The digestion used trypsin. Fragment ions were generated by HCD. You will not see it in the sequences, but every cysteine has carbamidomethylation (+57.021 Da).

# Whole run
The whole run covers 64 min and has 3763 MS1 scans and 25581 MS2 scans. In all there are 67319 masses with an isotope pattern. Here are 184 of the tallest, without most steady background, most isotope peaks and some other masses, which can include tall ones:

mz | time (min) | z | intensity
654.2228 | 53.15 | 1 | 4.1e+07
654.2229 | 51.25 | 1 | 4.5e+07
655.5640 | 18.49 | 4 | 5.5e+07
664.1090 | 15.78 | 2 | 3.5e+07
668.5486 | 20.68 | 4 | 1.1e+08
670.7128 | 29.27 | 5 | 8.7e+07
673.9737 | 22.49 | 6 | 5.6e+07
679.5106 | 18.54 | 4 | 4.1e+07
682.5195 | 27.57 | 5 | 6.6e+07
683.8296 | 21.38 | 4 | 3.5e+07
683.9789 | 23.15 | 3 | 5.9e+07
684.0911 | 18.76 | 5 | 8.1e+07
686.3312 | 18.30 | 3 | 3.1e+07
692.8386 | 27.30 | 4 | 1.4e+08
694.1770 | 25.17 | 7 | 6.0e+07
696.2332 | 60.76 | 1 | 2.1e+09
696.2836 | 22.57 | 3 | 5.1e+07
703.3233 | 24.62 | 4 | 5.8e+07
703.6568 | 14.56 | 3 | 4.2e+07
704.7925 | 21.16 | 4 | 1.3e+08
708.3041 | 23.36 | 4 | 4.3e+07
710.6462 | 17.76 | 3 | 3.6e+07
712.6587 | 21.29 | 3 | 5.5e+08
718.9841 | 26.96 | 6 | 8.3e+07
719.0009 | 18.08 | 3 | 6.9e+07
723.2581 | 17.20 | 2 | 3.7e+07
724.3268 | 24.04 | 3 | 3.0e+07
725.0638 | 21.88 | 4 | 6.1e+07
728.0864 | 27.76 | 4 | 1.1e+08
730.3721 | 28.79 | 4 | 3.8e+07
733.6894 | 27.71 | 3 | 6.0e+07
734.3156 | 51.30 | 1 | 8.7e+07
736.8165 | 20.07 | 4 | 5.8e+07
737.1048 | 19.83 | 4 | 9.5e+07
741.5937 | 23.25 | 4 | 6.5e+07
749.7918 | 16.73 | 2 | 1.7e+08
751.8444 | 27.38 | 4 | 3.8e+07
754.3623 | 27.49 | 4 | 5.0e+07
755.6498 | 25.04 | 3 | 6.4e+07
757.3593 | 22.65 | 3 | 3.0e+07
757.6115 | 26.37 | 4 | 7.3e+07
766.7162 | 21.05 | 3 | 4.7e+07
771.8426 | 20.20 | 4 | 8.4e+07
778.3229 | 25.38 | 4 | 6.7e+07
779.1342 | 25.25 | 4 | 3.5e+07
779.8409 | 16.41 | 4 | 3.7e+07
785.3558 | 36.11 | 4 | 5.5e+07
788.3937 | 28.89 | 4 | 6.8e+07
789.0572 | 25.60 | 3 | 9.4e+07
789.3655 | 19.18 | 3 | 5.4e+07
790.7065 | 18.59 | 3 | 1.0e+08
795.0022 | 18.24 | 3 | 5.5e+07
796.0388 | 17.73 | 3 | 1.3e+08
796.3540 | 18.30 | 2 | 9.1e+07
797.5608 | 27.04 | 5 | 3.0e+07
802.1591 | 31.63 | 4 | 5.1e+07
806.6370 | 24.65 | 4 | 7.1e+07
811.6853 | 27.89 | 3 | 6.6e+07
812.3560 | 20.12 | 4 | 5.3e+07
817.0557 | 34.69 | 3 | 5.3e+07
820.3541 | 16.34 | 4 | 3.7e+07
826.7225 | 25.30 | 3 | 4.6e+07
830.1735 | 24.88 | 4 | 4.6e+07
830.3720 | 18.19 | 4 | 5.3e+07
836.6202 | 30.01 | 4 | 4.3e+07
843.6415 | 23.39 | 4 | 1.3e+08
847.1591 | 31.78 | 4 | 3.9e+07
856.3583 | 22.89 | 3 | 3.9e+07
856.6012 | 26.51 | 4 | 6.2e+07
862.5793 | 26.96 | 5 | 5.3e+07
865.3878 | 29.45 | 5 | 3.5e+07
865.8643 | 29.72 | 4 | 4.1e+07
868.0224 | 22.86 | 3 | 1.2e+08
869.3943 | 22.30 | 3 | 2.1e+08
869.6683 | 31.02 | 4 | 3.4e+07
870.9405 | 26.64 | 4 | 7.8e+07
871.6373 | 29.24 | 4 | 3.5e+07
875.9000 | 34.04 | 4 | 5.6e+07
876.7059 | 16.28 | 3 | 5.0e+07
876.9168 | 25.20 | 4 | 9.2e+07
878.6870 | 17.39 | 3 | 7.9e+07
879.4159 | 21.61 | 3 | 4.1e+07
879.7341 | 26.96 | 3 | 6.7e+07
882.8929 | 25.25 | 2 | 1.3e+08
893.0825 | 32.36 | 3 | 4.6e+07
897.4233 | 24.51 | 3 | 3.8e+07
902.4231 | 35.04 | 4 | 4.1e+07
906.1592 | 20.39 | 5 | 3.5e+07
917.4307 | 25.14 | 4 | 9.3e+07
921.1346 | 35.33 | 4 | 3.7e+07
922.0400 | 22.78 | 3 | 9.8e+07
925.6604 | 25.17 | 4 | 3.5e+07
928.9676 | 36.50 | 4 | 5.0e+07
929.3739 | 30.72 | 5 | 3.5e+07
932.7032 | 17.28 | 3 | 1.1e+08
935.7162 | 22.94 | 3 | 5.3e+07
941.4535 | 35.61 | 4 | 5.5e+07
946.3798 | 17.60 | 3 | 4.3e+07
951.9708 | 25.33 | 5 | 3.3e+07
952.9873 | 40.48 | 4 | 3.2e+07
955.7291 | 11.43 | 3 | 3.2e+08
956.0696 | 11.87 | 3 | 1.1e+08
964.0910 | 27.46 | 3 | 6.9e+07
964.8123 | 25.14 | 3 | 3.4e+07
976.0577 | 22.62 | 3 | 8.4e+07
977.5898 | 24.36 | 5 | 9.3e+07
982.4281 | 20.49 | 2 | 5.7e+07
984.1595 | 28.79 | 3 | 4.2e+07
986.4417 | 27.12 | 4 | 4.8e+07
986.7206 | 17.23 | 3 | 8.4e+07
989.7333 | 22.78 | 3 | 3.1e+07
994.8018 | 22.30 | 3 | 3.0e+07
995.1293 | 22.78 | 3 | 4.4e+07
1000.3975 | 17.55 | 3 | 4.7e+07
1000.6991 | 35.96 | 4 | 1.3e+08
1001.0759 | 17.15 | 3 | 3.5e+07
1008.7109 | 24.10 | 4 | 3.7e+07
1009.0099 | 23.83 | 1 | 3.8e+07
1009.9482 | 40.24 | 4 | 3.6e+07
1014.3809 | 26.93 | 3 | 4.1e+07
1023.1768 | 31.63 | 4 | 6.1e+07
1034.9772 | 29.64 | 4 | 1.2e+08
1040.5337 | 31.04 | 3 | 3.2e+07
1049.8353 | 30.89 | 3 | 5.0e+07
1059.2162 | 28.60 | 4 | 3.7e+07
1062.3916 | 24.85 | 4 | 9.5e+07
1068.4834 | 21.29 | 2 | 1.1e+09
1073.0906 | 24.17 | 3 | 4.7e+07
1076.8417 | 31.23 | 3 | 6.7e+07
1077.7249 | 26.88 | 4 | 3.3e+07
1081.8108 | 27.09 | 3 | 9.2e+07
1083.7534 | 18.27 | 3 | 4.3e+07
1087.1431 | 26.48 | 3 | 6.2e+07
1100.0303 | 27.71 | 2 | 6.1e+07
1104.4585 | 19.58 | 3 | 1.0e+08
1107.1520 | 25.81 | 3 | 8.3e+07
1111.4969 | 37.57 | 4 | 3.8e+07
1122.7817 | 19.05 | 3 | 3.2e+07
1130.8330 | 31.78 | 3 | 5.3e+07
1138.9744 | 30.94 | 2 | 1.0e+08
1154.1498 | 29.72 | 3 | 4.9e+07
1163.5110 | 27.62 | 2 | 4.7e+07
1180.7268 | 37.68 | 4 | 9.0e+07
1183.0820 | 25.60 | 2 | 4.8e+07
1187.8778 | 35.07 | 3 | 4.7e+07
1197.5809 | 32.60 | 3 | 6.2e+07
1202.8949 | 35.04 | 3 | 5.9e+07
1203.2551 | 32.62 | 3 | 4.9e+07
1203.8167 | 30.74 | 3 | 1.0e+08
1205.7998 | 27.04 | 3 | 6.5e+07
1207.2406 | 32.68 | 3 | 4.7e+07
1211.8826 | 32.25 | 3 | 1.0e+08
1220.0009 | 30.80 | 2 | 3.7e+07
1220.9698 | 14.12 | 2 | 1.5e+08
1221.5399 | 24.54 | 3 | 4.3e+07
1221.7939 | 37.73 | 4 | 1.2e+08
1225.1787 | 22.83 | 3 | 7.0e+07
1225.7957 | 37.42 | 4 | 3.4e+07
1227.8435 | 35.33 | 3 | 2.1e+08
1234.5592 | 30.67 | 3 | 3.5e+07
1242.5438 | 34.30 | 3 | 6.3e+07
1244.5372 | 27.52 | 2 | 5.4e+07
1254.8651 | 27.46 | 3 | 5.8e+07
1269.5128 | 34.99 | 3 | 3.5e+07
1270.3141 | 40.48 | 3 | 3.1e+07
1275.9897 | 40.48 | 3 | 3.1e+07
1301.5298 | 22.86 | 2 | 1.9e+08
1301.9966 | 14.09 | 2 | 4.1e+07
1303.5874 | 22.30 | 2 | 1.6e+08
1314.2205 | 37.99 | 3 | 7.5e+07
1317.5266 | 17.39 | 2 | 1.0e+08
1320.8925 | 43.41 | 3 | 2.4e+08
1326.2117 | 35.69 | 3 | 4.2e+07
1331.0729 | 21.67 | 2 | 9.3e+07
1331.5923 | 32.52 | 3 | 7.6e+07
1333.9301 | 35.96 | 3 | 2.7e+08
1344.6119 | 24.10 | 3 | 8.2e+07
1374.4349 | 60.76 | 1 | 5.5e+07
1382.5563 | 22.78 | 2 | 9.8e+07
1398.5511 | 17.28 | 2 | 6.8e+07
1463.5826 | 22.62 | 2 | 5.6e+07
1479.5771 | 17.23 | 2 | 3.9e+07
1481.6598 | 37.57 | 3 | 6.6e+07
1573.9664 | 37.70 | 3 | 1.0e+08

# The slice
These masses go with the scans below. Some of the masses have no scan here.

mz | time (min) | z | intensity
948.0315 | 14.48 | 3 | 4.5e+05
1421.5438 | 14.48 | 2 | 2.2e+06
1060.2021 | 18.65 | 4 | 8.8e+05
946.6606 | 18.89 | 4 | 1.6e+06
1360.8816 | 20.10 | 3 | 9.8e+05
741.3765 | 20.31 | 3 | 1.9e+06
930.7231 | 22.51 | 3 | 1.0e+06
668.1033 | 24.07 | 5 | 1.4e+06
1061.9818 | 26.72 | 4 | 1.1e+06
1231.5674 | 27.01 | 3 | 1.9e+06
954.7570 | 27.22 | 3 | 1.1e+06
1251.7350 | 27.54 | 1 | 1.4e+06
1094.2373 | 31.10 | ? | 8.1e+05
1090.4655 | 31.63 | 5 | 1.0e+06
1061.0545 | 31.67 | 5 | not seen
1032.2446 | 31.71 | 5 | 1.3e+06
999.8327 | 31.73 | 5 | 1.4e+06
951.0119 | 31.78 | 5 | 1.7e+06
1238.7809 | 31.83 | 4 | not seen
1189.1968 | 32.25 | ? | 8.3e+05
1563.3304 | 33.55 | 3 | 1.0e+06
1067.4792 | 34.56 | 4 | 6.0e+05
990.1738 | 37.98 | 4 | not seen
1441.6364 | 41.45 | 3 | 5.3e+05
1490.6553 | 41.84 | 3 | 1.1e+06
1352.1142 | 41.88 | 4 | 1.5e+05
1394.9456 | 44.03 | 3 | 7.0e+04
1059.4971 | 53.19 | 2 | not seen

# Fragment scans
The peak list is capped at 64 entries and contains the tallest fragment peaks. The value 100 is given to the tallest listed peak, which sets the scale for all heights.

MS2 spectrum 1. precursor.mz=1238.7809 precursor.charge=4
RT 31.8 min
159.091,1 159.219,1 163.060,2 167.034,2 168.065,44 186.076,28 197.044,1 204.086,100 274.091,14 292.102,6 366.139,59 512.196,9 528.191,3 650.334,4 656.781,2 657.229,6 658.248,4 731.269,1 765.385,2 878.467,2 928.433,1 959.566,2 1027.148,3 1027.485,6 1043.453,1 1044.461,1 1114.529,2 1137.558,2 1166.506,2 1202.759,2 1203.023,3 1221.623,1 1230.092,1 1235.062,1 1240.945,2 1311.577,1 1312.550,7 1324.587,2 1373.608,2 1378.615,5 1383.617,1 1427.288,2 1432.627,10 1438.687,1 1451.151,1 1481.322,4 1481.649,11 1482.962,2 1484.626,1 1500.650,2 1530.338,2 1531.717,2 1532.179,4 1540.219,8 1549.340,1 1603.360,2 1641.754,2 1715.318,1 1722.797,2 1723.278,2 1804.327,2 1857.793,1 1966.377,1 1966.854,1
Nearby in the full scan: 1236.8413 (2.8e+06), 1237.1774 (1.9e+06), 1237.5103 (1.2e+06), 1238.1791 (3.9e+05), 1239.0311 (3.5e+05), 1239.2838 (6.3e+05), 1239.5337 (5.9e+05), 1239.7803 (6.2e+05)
Marked peaks:
650.334 → y6
928.433 → y8
1043.453 → y9
1312.550 → y12
656.781 → y12²⁺
1484.626 → y14
765.385 → b8
878.467 → b9
168.065 → HexNAc-2H2O
186.076 → HexNAc-H2O
204.086 → HexNAc
274.091 → NeuAc-H2O
292.102 → NeuAc
366.139 → HexHexNAc
528.191 → Hex2HexNAc
657.229 → HexHexNAcNeuAc
1027.148 → Y1³⁺
1438.687 → Y0²⁺
1540.219 → Y1²⁺
1641.754 → Y2²⁺
1722.797 → Y3²⁺
159.091 → W immonium
1027.485 → Y1³⁺ iso1
1044.461 → y9 iso1
Assignment: AEIHGGSLINLTWTAPGDDYDHGTAHK with an N-glycan of about 2076 Da, composition not settled
How sure: fairly high
Next best: none

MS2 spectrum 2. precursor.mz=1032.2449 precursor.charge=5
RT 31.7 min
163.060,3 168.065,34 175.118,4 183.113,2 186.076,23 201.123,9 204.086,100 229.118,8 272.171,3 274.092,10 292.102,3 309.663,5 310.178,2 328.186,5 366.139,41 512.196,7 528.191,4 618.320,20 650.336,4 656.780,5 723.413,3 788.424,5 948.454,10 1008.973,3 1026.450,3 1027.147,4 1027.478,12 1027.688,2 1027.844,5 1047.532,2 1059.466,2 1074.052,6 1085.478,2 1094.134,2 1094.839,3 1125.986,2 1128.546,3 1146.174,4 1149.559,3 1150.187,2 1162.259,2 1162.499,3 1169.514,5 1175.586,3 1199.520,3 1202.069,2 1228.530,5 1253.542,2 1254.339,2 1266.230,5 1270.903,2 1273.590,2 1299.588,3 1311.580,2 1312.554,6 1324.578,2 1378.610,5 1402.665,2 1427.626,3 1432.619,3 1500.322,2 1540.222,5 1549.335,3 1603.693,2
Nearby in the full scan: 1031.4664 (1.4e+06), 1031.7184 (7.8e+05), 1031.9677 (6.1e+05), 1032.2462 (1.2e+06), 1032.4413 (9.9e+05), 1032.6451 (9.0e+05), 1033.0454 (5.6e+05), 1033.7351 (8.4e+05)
Marked peaks: -
Assignment: not identified

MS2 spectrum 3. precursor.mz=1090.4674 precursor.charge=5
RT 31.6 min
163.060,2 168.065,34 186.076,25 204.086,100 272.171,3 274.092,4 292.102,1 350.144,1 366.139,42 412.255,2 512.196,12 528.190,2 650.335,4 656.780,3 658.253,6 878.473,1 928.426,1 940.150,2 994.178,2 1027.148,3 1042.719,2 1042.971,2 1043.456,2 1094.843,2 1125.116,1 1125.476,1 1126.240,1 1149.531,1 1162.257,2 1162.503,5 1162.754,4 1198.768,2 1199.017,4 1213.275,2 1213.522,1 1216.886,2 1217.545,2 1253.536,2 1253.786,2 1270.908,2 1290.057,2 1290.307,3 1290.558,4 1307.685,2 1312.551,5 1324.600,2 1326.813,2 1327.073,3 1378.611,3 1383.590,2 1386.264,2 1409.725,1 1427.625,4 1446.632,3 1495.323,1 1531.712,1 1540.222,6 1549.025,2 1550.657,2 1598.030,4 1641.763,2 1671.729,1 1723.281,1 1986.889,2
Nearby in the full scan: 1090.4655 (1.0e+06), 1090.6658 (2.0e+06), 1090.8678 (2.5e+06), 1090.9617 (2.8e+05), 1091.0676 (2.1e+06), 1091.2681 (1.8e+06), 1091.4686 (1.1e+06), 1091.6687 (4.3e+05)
Marked peaks:
650.335 → y6
928.426 → y8
1043.456 → y9
1312.551 → y12
656.780 → y12²⁺
1383.590 → y13
878.473 → b9
168.065 → HexNAc-2H2O
186.076 → HexNAc-H2O
204.086 → HexNAc
274.092 → NeuAc-H2O
292.102 → NeuAc
366.139 → HexHexNAc
512.196 → HexHexNAcFuc
528.190 → Hex2HexNAc
1027.148 → Y1³⁺
1094.843 → Y2³⁺
1540.222 → Y1²⁺
1641.763 → Y2²⁺
Assignment: AEIHGGSLINLTWTAPGDDYDHGTAHK plus an N-glycan near 2571 Da; its composition is open, taking the precursor as the M+1 isotope peak
How sure: fairly high
Next best: none

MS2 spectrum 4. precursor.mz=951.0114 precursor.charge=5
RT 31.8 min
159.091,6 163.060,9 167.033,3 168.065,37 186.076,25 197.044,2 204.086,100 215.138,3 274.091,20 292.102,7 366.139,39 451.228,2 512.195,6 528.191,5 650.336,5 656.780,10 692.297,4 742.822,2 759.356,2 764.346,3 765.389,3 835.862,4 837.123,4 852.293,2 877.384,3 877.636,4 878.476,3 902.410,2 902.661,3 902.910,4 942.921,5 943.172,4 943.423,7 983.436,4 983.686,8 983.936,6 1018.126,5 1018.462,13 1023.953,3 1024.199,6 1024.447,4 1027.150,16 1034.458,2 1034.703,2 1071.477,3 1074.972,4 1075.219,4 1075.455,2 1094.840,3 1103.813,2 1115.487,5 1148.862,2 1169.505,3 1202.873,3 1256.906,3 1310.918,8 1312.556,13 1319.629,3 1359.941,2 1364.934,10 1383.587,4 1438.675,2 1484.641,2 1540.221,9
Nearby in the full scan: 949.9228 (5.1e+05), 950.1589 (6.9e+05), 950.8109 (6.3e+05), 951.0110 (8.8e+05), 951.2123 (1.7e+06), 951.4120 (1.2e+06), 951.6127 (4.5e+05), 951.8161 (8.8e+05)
Marked peaks:
650.336 → y6
1312.556 → y12
656.780 → y12²⁺
1383.587 → y13
692.297 → y13²⁺
1484.641 → y14
742.822 → y14²⁺
835.862 → y15²⁺
942.921 → y17²⁺
451.228 → b4
765.389 → b8
878.476 → b9
877.384 → y16-H2O²⁺
168.065 → HexNAc-2H2O
186.076 → HexNAc-H2O
204.086 → HexNAc
366.139 → HexHexNAc
512.195 → HexHexNAcFuc
528.191 → Hex2HexNAc
902.410 → Y4⁴⁺
1027.150 → Y1³⁺
1094.840 → Y2³⁺
1148.862 → Y3³⁺
1202.873 → Y4³⁺
1256.906 → Y5³⁺
1438.675 → Y0²⁺
1540.221 → Y1²⁺
215.138 → LT internal
159.091 → W immonium
902.661 → Y4⁴⁺ iso1
902.910 → Y4⁴⁺ iso2
943.423 → y17²⁺ iso1
Assignment: AEIHGGSLINLTWTAPGDDYDHGTAHK with an N-glycan of about 1874 Da, composition not settled, taking the precursor as the M+1 isotope peak
How sure: fairly high
Next best: none

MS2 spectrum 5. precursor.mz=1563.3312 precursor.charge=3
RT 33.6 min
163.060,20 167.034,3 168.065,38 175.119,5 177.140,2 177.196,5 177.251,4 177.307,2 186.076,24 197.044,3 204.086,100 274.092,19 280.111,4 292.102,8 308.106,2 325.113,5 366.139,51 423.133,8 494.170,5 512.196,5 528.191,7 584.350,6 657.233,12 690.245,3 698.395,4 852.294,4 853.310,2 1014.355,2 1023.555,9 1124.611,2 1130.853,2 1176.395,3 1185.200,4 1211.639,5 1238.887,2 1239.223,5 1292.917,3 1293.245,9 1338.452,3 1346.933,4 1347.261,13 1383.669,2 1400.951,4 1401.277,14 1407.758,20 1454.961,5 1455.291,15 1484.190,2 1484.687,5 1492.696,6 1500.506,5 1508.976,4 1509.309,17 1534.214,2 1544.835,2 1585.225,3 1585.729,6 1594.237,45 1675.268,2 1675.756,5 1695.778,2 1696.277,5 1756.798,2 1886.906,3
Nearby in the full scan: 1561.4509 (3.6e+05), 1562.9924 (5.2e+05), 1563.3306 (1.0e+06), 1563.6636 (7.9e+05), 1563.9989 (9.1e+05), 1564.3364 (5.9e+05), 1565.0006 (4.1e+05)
Marked peaks:
175.119 → y1
584.350 → y5
698.395 → y6
1023.555 → y9
1124.611 → y10
1211.639 → y11
1407.758 → y13
308.106 → b2
423.133 → b3
494.170 → b4
280.111 → a2
168.065 → HexNAc-2H2O
186.076 → HexNAc-H2O
204.086 → HexNAc
366.139 → HexHexNAc
528.191 → Hex2HexNAc
1130.853 → Y2³⁺
1238.887 → Y4³⁺
1492.696 → Y0²⁺
1594.237 → Y1²⁺
1695.778 → Y2²⁺
1239.223 → Y4³⁺ iso1
1696.277 → Y2²⁺ iso1
Assignment: CFDAMEVDALNSSHPVSTPVENPAQIR, glycosylated (about 1703 Da of glycan, composition uncertain), taking the precursor as the M+1 isotope peak
How sure: fairly high
Next best: none

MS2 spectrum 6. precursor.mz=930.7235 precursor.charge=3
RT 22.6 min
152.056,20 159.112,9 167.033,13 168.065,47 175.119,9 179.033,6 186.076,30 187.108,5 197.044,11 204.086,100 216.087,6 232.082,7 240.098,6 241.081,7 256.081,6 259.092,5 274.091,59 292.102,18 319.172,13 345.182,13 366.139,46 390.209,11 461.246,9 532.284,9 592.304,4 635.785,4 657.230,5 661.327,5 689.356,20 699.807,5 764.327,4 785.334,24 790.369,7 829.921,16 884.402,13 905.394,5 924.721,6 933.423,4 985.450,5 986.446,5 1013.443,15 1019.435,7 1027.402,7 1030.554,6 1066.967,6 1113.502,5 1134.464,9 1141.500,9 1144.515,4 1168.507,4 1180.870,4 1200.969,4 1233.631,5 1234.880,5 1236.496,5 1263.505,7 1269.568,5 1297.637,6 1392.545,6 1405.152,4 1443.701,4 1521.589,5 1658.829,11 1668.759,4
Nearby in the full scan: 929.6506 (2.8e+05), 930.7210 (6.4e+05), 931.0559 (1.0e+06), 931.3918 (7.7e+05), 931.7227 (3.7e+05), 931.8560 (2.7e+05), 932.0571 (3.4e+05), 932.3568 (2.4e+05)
Marked peaks:
175.119 → y1
319.172 → y3
390.209 → y4
461.246 → y5
532.284 → y6
661.327 → y7
790.369 → y8
905.394 → y9
1019.435 → y10
1134.464 → y11
1263.505 → y12
1392.545 → y13
1521.589 → y14
785.334 → b9
884.402 → b10
1013.443 → b11
1141.500 → b12
1269.568 → b13
699.807 → b14²⁺
764.327 → b15²⁺
1200.969 → b23²⁺
1236.496 → b24²⁺
985.450 → a11
1113.502 → a12
924.721 → prec-H2O³⁺
986.446 → a11 iso1
Assignment: RGGPGGGMDVEQQEEEDNDEEAAAGSR
How sure: high
Next best: none

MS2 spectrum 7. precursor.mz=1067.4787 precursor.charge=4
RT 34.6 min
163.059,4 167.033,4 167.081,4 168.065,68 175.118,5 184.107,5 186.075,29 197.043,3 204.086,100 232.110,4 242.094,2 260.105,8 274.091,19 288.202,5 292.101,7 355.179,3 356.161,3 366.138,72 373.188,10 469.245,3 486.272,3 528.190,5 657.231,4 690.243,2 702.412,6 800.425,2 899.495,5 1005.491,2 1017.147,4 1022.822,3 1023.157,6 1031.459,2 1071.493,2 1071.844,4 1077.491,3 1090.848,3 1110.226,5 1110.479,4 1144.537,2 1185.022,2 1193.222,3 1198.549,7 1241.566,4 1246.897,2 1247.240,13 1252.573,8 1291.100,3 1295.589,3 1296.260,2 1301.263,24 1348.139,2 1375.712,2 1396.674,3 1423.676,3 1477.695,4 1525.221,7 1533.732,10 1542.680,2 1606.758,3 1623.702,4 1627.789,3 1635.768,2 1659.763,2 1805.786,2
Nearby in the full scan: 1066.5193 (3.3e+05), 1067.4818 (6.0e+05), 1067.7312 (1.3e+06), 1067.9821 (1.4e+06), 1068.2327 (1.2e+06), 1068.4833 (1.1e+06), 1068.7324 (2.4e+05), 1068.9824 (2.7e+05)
Marked peaks:
175.118 → y1
288.202 → y2
702.412 → y6
260.105 → b2
373.188 → b3
486.272 → b4
1659.763 → y14-NH3
242.094 → b2-H2O
355.179 → b3-H2O
356.161 → b3-NH3
469.245 → b4-NH3
232.110 → a2
168.065 → HexNAc-2H2O
186.075 → HexNAc-H2O
204.086 → HexNAc
366.138 → HexHexNAc
528.190 → Hex2HexNAc
1022.822 → Y1³⁺
1144.537 → Y3³⁺
1198.549 → Y4³⁺
1252.573 → Y5³⁺
1533.732 → Y1²⁺
1606.758 → Y1+Fuc²⁺
1023.157 → Y1³⁺ iso1
Assignment: QMLIVITDGESHDHDQLNDTALELR carrying about 1404 Da of N-glycan of unsettled composition
How sure: fairly high
Next best: none

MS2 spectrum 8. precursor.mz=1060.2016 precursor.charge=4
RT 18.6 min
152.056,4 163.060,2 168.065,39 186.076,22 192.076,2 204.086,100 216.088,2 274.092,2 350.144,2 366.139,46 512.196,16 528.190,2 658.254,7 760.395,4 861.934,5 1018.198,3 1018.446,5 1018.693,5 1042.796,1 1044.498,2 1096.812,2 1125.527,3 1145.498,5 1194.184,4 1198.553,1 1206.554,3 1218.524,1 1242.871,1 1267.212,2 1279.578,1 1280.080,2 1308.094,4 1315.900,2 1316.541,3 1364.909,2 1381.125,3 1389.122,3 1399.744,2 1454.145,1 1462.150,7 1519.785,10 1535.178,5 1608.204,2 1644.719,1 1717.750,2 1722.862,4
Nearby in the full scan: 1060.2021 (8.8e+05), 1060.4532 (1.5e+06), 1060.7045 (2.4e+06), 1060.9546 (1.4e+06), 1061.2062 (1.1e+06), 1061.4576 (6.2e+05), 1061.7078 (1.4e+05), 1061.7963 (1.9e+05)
Marked peaks: -
Assignment: unassigned

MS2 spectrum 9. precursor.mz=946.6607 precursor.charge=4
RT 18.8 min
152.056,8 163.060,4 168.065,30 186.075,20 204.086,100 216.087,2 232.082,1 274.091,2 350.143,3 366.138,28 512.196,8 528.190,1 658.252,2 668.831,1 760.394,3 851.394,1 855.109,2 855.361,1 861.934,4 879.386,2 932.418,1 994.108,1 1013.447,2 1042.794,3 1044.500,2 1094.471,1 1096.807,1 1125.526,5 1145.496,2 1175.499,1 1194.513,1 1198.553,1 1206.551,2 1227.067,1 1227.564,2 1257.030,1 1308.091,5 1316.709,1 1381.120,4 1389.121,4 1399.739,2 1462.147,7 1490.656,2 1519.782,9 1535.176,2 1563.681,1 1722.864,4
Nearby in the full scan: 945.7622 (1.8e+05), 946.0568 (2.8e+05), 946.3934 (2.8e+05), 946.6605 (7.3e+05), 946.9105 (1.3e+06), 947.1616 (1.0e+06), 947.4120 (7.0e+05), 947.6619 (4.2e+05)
Marked peaks: -
Assignment: unknown

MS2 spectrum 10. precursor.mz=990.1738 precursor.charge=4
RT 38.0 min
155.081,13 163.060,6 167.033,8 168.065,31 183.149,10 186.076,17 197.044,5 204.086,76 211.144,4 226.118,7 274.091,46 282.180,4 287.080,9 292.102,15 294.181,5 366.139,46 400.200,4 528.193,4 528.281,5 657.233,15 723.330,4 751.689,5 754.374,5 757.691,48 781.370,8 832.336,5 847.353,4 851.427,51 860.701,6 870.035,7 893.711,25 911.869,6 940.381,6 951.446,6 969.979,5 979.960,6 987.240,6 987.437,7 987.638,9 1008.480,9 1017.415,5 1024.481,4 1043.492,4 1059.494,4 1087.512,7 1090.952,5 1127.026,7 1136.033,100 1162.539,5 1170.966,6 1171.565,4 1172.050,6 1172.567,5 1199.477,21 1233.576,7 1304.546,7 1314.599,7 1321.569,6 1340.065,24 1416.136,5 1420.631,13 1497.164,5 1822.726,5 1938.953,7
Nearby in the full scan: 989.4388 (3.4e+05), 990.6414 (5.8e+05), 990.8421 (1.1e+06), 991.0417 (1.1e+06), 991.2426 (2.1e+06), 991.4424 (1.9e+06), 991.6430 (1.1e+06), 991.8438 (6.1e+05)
Marked peaks:
294.181 → y2
528.281 → y4
754.374 → y6
851.427 → y7
951.446 → y16²⁺
979.960 → y17²⁺
1008.480 → y18²⁺
1087.512 → y20²⁺
1822.726 → b33-H2O²⁺
Assignment: LEQYEGPGFCGPLS(ph)S(ph)GTGGPFTTCHAHVPPESFFK picked at isotope +2
How sure: very low
Next best: LEQY(ph)EGPGFCGPLS(ph)SGTGGPFTTCHAHVPPESFFK picked at isotope +2 [very low]; LEQY(ph)EGPGFCGPLSS(ph)GTGGPFTTCHAHVPPESFFK picked at isotope +2 [very low]

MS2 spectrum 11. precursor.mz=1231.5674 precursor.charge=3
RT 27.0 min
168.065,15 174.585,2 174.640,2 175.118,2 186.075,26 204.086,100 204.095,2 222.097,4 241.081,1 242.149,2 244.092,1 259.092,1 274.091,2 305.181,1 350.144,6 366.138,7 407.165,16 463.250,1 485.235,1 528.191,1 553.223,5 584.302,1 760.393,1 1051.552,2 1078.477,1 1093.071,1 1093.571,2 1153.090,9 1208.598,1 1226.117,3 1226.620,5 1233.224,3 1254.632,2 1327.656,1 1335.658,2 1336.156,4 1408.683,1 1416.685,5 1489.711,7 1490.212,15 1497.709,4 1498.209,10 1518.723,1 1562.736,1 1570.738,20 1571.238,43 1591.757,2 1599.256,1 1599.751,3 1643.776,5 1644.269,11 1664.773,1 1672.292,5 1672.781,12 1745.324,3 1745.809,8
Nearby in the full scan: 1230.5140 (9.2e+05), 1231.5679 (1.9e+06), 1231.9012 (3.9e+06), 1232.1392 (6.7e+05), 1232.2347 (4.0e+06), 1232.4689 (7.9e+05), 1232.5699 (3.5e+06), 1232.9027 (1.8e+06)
Marked peaks:
175.118 → y1
760.393 → y6
242.149 → b2
485.235 → b4
584.302 → b5
168.065 → HexNAc-2H2O
186.075 → HexNAc-H2O
204.086 → HexNAc
366.138 → HexHexNAc
528.191 → Hex2HexNAc
1051.552 → Y0²⁺
1153.090 → Y1²⁺
1226.117 → Y1+Fuc²⁺
1254.632 → Y2²⁺
1327.656 → Y2+Fuc²⁺
1335.658 → Y3²⁺
1416.685 → Y4²⁺
1497.709 → Y5²⁺
244.092 → QD internal
1226.620 → Y1+Fuc²⁺ iso1
1336.156 → Y3²⁺ iso1
1498.209 → Y5²⁺ iso1
Assignment: LQQDVLQFQKNQTNLER carrying about 1591 Da of N-glycan of unsettled composition
How sure: fairly high
Next best: none

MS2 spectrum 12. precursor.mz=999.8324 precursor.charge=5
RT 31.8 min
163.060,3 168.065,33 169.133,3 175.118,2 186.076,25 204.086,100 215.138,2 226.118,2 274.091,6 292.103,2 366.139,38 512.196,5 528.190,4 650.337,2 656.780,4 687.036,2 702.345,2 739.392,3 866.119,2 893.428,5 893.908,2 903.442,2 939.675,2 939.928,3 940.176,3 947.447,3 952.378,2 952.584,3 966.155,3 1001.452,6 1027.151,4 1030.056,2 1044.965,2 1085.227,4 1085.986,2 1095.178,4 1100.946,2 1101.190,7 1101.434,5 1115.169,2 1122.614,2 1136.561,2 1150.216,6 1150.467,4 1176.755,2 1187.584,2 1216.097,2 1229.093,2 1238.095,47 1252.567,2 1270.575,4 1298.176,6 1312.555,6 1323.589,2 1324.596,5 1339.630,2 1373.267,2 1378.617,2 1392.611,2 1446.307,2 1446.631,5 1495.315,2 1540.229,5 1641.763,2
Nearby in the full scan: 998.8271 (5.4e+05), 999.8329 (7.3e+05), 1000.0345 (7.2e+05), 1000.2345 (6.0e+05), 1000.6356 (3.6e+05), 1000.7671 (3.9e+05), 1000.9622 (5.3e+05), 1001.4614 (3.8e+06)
Marked peaks: -
Assignment: no reliable match

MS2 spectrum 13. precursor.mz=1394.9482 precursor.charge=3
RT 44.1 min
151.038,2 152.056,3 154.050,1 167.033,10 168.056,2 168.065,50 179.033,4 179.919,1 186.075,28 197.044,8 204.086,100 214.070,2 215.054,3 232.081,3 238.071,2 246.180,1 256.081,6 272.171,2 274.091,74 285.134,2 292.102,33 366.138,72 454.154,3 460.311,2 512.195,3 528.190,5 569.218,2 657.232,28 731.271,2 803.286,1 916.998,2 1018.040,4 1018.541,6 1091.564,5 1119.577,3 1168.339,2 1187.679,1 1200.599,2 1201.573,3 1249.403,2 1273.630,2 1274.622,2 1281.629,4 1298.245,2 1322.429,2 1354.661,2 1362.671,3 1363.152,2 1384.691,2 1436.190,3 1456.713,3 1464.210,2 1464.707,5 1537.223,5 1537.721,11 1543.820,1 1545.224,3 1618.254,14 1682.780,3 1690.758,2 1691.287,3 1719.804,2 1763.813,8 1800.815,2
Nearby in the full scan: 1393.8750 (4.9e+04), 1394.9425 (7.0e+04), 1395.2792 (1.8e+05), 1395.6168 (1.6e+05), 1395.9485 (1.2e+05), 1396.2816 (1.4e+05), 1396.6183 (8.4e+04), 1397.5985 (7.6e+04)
Marked peaks:
246.180 → y2
460.311 → y4
1187.679 → y11
285.134 → b2
1273.630 → b11
1354.661 → b12-H2O
1456.713 → b13-NH3
168.065 → HexNAc-2H2O
186.075 → HexNAc-H2O
204.086 → HexNAc
274.091 → NeuAc-H2O
292.102 → NeuAc
366.138 → HexHexNAc
512.195 → HexHexNAcFuc
528.190 → Hex2HexNAc
657.232 → HexHexNAcNeuAc
1018.040 → Y1²⁺
1119.577 → Y2²⁺
1200.599 → Y3²⁺
1281.629 → Y4²⁺
1362.671 → Y5²⁺
1018.541 → Y1²⁺ iso1
1274.622 → b11 iso1
Assignment: HFFN(HexNAc4Hex5Fuc1NeuAc2)VSDELALVTIVK
How sure: fairly high
Next best: none

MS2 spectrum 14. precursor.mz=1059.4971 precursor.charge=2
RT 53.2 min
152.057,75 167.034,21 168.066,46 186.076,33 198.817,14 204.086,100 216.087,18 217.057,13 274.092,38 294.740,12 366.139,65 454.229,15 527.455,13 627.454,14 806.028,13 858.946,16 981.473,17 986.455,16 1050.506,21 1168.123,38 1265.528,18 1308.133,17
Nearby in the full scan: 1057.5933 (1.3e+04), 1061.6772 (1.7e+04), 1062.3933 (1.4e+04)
Marked peaks: -
Assignment: unknown

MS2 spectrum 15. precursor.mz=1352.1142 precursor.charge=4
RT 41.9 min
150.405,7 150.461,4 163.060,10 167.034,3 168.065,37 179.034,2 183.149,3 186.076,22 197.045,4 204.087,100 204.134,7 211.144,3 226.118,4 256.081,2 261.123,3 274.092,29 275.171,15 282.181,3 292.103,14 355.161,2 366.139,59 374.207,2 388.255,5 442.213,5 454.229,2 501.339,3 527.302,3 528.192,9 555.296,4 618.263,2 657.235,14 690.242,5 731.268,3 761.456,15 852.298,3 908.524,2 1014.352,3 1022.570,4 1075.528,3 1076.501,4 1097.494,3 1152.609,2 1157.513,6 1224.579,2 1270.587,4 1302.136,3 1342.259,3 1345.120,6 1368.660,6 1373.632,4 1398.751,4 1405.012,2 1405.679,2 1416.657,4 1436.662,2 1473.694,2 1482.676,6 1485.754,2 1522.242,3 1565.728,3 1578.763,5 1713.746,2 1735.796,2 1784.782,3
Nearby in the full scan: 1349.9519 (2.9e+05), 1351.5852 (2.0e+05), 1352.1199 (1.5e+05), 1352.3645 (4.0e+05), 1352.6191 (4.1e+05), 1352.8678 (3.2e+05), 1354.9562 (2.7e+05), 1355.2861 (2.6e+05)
Marked peaks: -
Assignment: unknown

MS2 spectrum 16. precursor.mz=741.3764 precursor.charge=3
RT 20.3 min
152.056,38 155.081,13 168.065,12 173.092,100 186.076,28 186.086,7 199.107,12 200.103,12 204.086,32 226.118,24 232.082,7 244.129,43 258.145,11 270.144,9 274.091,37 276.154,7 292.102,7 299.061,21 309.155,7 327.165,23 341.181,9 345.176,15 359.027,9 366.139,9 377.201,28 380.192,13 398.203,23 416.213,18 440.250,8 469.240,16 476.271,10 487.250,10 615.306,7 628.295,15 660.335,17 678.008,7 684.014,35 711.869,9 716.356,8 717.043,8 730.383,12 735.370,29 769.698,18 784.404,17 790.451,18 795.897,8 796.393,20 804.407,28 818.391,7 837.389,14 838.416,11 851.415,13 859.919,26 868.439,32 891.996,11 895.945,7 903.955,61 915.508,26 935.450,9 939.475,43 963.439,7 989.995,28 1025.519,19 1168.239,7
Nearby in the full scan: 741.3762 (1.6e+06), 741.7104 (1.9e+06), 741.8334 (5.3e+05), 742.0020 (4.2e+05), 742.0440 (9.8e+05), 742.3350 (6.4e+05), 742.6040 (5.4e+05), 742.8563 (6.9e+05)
Marked peaks:
276.154 → y2
377.201 → y3
476.271 → y4
915.508 → y9
711.869 → y14²⁺
804.407 → y16²⁺
868.439 → y17²⁺
903.955 → y18²⁺
939.475 → y19²⁺
989.995 → y20²⁺
660.335 → y20³⁺
1025.519 → y21²⁺
684.014 → y21³⁺
173.092 → b2
244.129 → b3
345.176 → b4
416.213 → b5
487.250 → b6
615.306 → b7
258.145 → y2-H2O
795.897 → y16-NH3²⁺
859.919 → y17-NH3²⁺
155.081 → b2-H2O
226.118 → b3-H2O
327.165 → b4-H2O
398.203 → b5-H2O
469.240 → b6-H2O
735.370 → prec-H2O³⁺
186.086 → QG internal
199.107 → PT internal
200.103 → AQ internal
270.144 → PTA internal
341.181 → PTAA internal
440.250 → PTAAV internal
Assignment: TAATAAQQGGQANHPTAAVVTEK
How sure: high
Next best: none

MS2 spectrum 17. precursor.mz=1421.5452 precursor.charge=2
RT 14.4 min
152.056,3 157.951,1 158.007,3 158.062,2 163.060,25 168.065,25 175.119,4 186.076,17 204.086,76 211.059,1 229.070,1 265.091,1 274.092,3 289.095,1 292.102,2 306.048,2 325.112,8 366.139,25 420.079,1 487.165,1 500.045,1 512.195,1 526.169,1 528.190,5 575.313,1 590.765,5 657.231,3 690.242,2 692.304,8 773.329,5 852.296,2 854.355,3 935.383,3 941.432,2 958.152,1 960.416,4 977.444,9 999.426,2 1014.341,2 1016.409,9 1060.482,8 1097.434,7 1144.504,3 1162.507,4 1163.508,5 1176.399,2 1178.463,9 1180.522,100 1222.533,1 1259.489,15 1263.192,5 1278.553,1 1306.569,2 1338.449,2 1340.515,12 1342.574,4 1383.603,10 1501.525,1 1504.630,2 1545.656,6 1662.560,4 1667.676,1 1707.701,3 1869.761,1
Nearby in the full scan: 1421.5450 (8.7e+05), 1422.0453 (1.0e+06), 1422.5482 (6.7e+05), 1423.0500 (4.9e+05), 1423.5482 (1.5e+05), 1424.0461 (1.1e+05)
Marked peaks:
175.119 → y1
575.313 → y5
289.095 → b3
168.065 → HexNAc-2H2O
186.076 → HexNAc-H2O
204.086 → HexNAc
366.139 → HexHexNAc
528.190 → Hex2HexNAc
590.765 → Y1²⁺
692.304 → Y2²⁺
773.329 → Y3²⁺
854.355 → Y4²⁺
935.383 → Y5²⁺
977.444 → Y0
1180.522 → Y1
1383.603 → Y2
1545.656 → Y3
1707.701 → Y4
1869.761 → Y5
Assignment: CGANGTIER with an N-glycan of about 1865 Da, composition not settled
How sure: fairly high
Next best: none

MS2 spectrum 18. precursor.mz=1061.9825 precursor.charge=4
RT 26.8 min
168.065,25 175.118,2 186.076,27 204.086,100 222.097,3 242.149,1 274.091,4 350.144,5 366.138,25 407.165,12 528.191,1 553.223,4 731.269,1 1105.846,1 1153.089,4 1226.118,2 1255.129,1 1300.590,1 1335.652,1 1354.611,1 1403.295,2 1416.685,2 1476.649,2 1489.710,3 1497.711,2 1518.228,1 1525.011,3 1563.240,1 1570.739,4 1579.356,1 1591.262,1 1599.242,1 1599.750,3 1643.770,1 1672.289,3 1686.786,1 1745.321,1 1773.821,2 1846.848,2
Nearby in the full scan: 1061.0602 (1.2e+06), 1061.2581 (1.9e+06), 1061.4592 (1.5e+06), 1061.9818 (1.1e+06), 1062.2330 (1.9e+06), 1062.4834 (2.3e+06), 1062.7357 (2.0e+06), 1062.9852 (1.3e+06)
Marked peaks: -
Assignment: unidentified

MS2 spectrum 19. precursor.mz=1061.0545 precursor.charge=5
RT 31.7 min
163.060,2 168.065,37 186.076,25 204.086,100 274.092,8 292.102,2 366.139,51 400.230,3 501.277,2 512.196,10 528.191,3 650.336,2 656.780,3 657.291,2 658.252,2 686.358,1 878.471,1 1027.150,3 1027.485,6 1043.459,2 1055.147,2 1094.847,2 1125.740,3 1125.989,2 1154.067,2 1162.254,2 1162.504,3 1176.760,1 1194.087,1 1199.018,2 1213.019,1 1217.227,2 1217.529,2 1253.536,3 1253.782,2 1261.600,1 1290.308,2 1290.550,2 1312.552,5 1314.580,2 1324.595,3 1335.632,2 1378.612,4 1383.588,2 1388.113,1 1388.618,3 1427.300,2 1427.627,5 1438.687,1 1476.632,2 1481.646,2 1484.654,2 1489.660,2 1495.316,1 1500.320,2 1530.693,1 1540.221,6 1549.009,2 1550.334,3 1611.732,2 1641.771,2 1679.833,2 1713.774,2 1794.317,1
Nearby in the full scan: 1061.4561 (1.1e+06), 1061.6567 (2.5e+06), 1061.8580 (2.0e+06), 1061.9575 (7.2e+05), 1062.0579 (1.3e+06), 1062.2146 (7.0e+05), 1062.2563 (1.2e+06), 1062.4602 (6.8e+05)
Marked peaks:
650.336 → y6
1043.459 → y9
1312.552 → y12
656.780 → y12²⁺
1383.588 → y13
878.471 → b9
168.065 → HexNAc-2H2O
186.076 → HexNAc-H2O
204.086 → HexNAc
274.092 → NeuAc-H2O
292.102 → NeuAc
366.139 → HexHexNAc
512.196 → HexHexNAcFuc
528.191 → Hex2HexNAc
1027.150 → Y1³⁺
1094.847 → Y2³⁺
1438.687 → Y0²⁺
1540.221 → Y1²⁺
1641.771 → Y2²⁺
1027.485 → Y1³⁺ iso1
Assignment: AEIHGGSLIN(HexNAc5Hex6Fuc1NeuAc1)LTWTAPGDDYDHGTAHK
How sure: fairly high
Next best: none

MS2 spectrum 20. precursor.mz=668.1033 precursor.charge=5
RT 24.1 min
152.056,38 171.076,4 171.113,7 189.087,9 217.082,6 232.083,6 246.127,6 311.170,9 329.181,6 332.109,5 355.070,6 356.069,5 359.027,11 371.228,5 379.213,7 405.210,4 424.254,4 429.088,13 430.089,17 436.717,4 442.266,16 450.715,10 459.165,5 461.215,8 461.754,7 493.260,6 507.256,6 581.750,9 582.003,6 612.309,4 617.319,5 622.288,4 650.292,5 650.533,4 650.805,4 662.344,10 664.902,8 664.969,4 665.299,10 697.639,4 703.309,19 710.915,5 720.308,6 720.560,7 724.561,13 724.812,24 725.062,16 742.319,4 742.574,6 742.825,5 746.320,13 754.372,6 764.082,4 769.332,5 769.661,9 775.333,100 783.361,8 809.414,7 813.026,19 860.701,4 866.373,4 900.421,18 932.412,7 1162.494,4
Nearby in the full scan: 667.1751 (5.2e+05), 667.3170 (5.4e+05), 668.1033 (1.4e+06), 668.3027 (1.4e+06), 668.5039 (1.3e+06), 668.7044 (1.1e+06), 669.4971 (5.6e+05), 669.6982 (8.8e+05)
Marked peaks:
461.215 → y4
617.319 → y5
754.372 → y6
664.969 → y17³⁺
703.309 → y18³⁺
746.320 → y19³⁺
1162.494 → y20²⁺
775.333 → y20³⁺
813.026 → y21³⁺
866.373 → y22³⁺
171.113 → b2
371.228 → b4
442.266 → b5
900.421 → b9
424.254 → b5-H2O
329.181 → GLSA internal
332.109 → SED internal
459.165 → PSNC internal
665.299 → y17³⁺ iso1
Assignment: IGLSAPSNCISEDEGQNHQGQSCIHRPCGK
How sure: fairly high
Next best: none

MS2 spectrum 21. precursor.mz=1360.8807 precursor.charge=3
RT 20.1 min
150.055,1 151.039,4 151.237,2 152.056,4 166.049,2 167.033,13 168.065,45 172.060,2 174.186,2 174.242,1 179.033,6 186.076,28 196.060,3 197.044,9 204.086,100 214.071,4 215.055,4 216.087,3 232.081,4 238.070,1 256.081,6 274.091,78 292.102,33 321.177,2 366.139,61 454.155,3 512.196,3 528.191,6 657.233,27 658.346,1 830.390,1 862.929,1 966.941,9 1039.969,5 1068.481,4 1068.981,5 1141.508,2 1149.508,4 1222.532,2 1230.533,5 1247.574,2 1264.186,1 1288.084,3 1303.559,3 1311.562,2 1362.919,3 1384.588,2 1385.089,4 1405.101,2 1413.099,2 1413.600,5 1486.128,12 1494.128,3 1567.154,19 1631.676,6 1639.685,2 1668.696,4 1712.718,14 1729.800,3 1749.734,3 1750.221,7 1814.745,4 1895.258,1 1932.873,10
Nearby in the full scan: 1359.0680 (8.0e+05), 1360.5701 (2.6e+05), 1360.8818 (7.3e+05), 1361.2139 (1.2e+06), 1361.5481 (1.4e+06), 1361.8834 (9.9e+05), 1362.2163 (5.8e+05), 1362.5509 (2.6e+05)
Marked peaks: -
Assignment: unidentified

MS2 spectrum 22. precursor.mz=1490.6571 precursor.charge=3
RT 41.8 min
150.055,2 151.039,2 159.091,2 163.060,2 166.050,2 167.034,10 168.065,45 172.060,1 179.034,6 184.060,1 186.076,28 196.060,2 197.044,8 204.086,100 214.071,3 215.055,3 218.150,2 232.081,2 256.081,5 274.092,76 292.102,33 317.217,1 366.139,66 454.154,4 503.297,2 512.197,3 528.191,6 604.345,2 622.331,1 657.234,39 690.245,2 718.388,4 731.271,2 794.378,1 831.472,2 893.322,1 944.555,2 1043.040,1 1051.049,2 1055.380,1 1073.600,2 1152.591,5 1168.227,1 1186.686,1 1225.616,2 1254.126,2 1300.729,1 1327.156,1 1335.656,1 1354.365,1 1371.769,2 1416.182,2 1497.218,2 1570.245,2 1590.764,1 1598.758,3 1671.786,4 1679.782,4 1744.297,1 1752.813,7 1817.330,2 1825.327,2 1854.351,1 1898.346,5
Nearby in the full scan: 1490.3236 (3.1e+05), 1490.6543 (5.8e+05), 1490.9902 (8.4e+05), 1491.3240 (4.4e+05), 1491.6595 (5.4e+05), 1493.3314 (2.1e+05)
Marked peaks:
218.150 → y2
317.217 → y3
503.297 → y4
604.345 → y5
718.388 → y6
831.472 → y7
944.555 → y8
1073.600 → y9
1186.686 → y10
1300.729 → y11
1371.769 → y12
168.065 → HexNAc-2H2O
186.076 → HexNAc-H2O
204.086 → HexNAc
274.092 → NeuAc-H2O
292.102 → NeuAc
366.139 → HexHexNAc
512.197 → HexHexNAcFuc
528.191 → Hex2HexNAc
657.234 → HexHexNAcNeuAc
1051.049 → Y0²⁺
1152.591 → Y1²⁺
1225.616 → Y1+Fuc²⁺
1254.126 → Y2²⁺
1327.156 → Y2+Fuc²⁺
1416.182 → Y4²⁺
1497.218 → Y5²⁺
159.091 → W immonium
Assignment: VLSNNSDANLELINTWVAK carrying about 2368 Da of N-glycan of unsettled composition, taking the precursor as the M+1 isotope peak
How sure: fairly high
Next best: none

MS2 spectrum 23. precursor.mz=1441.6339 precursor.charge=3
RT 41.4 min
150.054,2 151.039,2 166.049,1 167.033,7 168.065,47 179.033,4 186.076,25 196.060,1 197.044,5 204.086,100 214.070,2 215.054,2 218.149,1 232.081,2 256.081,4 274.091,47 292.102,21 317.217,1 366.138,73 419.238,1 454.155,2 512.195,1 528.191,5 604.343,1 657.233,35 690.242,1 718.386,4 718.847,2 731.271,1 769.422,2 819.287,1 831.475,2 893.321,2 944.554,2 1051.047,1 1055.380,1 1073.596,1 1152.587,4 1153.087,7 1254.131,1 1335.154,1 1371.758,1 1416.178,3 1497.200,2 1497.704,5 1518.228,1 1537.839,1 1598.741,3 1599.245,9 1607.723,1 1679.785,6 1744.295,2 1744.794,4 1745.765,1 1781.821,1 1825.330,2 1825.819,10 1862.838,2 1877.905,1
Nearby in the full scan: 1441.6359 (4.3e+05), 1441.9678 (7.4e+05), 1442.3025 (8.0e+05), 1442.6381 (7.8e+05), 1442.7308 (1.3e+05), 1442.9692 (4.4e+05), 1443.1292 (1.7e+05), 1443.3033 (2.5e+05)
Marked peaks:
218.149 → y2
317.217 → y3
604.343 → y5
718.386 → y6
831.475 → y7
944.554 → y8
1073.596 → y9
1371.758 → y12
168.065 → HexNAc-2H2O
186.076 → HexNAc-H2O
204.086 → HexNAc
274.091 → NeuAc-H2O
292.102 → NeuAc
366.138 → HexHexNAc
512.195 → HexHexNAcFuc
528.191 → Hex2HexNAc
657.233 → HexHexNAcNeuAc
1051.047 → Y0²⁺
1152.587 → Y1²⁺
1254.131 → Y2²⁺
1335.154 → Y3²⁺
1416.178 → Y4²⁺
1497.200 → Y5²⁺
1153.087 → Y1²⁺ iso1
1497.704 → Y5²⁺ iso1
Assignment: VLSN(HexNAc4Hex6Fuc1NeuAc1)NSDANLELINTWVAK
How sure: fairly high
Next best: none

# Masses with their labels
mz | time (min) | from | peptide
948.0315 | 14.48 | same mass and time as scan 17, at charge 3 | CGANGTIER carrying about 1865 Da of N-glycan of unsettled composition
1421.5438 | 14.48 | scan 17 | CGANGTIER, glycosylated (about 1865 Da of glycan, composition uncertain)
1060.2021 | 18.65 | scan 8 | unlabelled
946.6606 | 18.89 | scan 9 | unlabelled
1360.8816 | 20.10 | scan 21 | unlabelled
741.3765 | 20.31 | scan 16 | TAATAAQQGGQANHPTAAVVTEK
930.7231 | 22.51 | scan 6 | RGGPGGGMDVEQQEEEDNDEEAAAGSR
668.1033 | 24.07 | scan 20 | IGLSAPSNCISEDEGQNHQGQSCIHRPCGK
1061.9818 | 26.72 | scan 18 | unlabelled
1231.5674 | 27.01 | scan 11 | LQQDVLQFQKNQTNLER, glycosylated (about 1591 Da of glycan, composition uncertain)
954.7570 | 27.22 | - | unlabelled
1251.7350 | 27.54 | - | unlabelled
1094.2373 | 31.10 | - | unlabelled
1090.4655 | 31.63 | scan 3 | AEIHGGSLINLTWTAPGDDYDHGTAHK with an N-glycan of about 2571 Da, composition not settled, taking the precursor as the M+1 isotope peak
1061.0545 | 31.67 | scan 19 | AEIHGGSLIN(HexNAc5Hex6Fuc1NeuAc1)LTWTAPGDDYDHGTAHK
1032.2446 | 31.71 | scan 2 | unlabelled
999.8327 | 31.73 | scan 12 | unlabelled
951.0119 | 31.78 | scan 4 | AEIHGGSLINLTWTAPGDDYDHGTAHK, glycosylated (about 1874 Da of glycan, composition uncertain), taking the precursor as the M+1 isotope peak
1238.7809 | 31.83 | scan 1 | AEIHGGSLINLTWTAPGDDYDHGTAHK carrying about 2076 Da of N-glycan of unsettled composition
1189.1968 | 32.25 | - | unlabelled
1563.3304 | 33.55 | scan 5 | CFDAMEVDALNSSHPVSTPVENPAQIR plus an N-glycan near 1703 Da; its composition is open, taking the precursor as the M+1 isotope peak
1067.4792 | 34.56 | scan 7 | QMLIVITDGESHDHDQLNDTALELR plus an N-glycan near 1404 Da; its composition is open
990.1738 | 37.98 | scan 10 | LEQYEGPGFCGPLS(ph)S(ph)GTGGPFTTCHAHVPPESFFK picked at isotope +2 (only a guess)
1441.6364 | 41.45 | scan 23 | VLSN(HexNAc4Hex6Fuc1NeuAc1)NSDANLELINTWVAK
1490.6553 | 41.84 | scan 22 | VLSNNSDANLELINTWVAK carrying about 2368 Da of N-glycan of unsettled composition, taking the precursor as the M+1 isotope peak
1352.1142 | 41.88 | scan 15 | unlabelled
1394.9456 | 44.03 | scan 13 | HFFN(HexNAc4Hex5Fuc1NeuAc2)VSDELALVTIVK
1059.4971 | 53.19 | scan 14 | unlabelled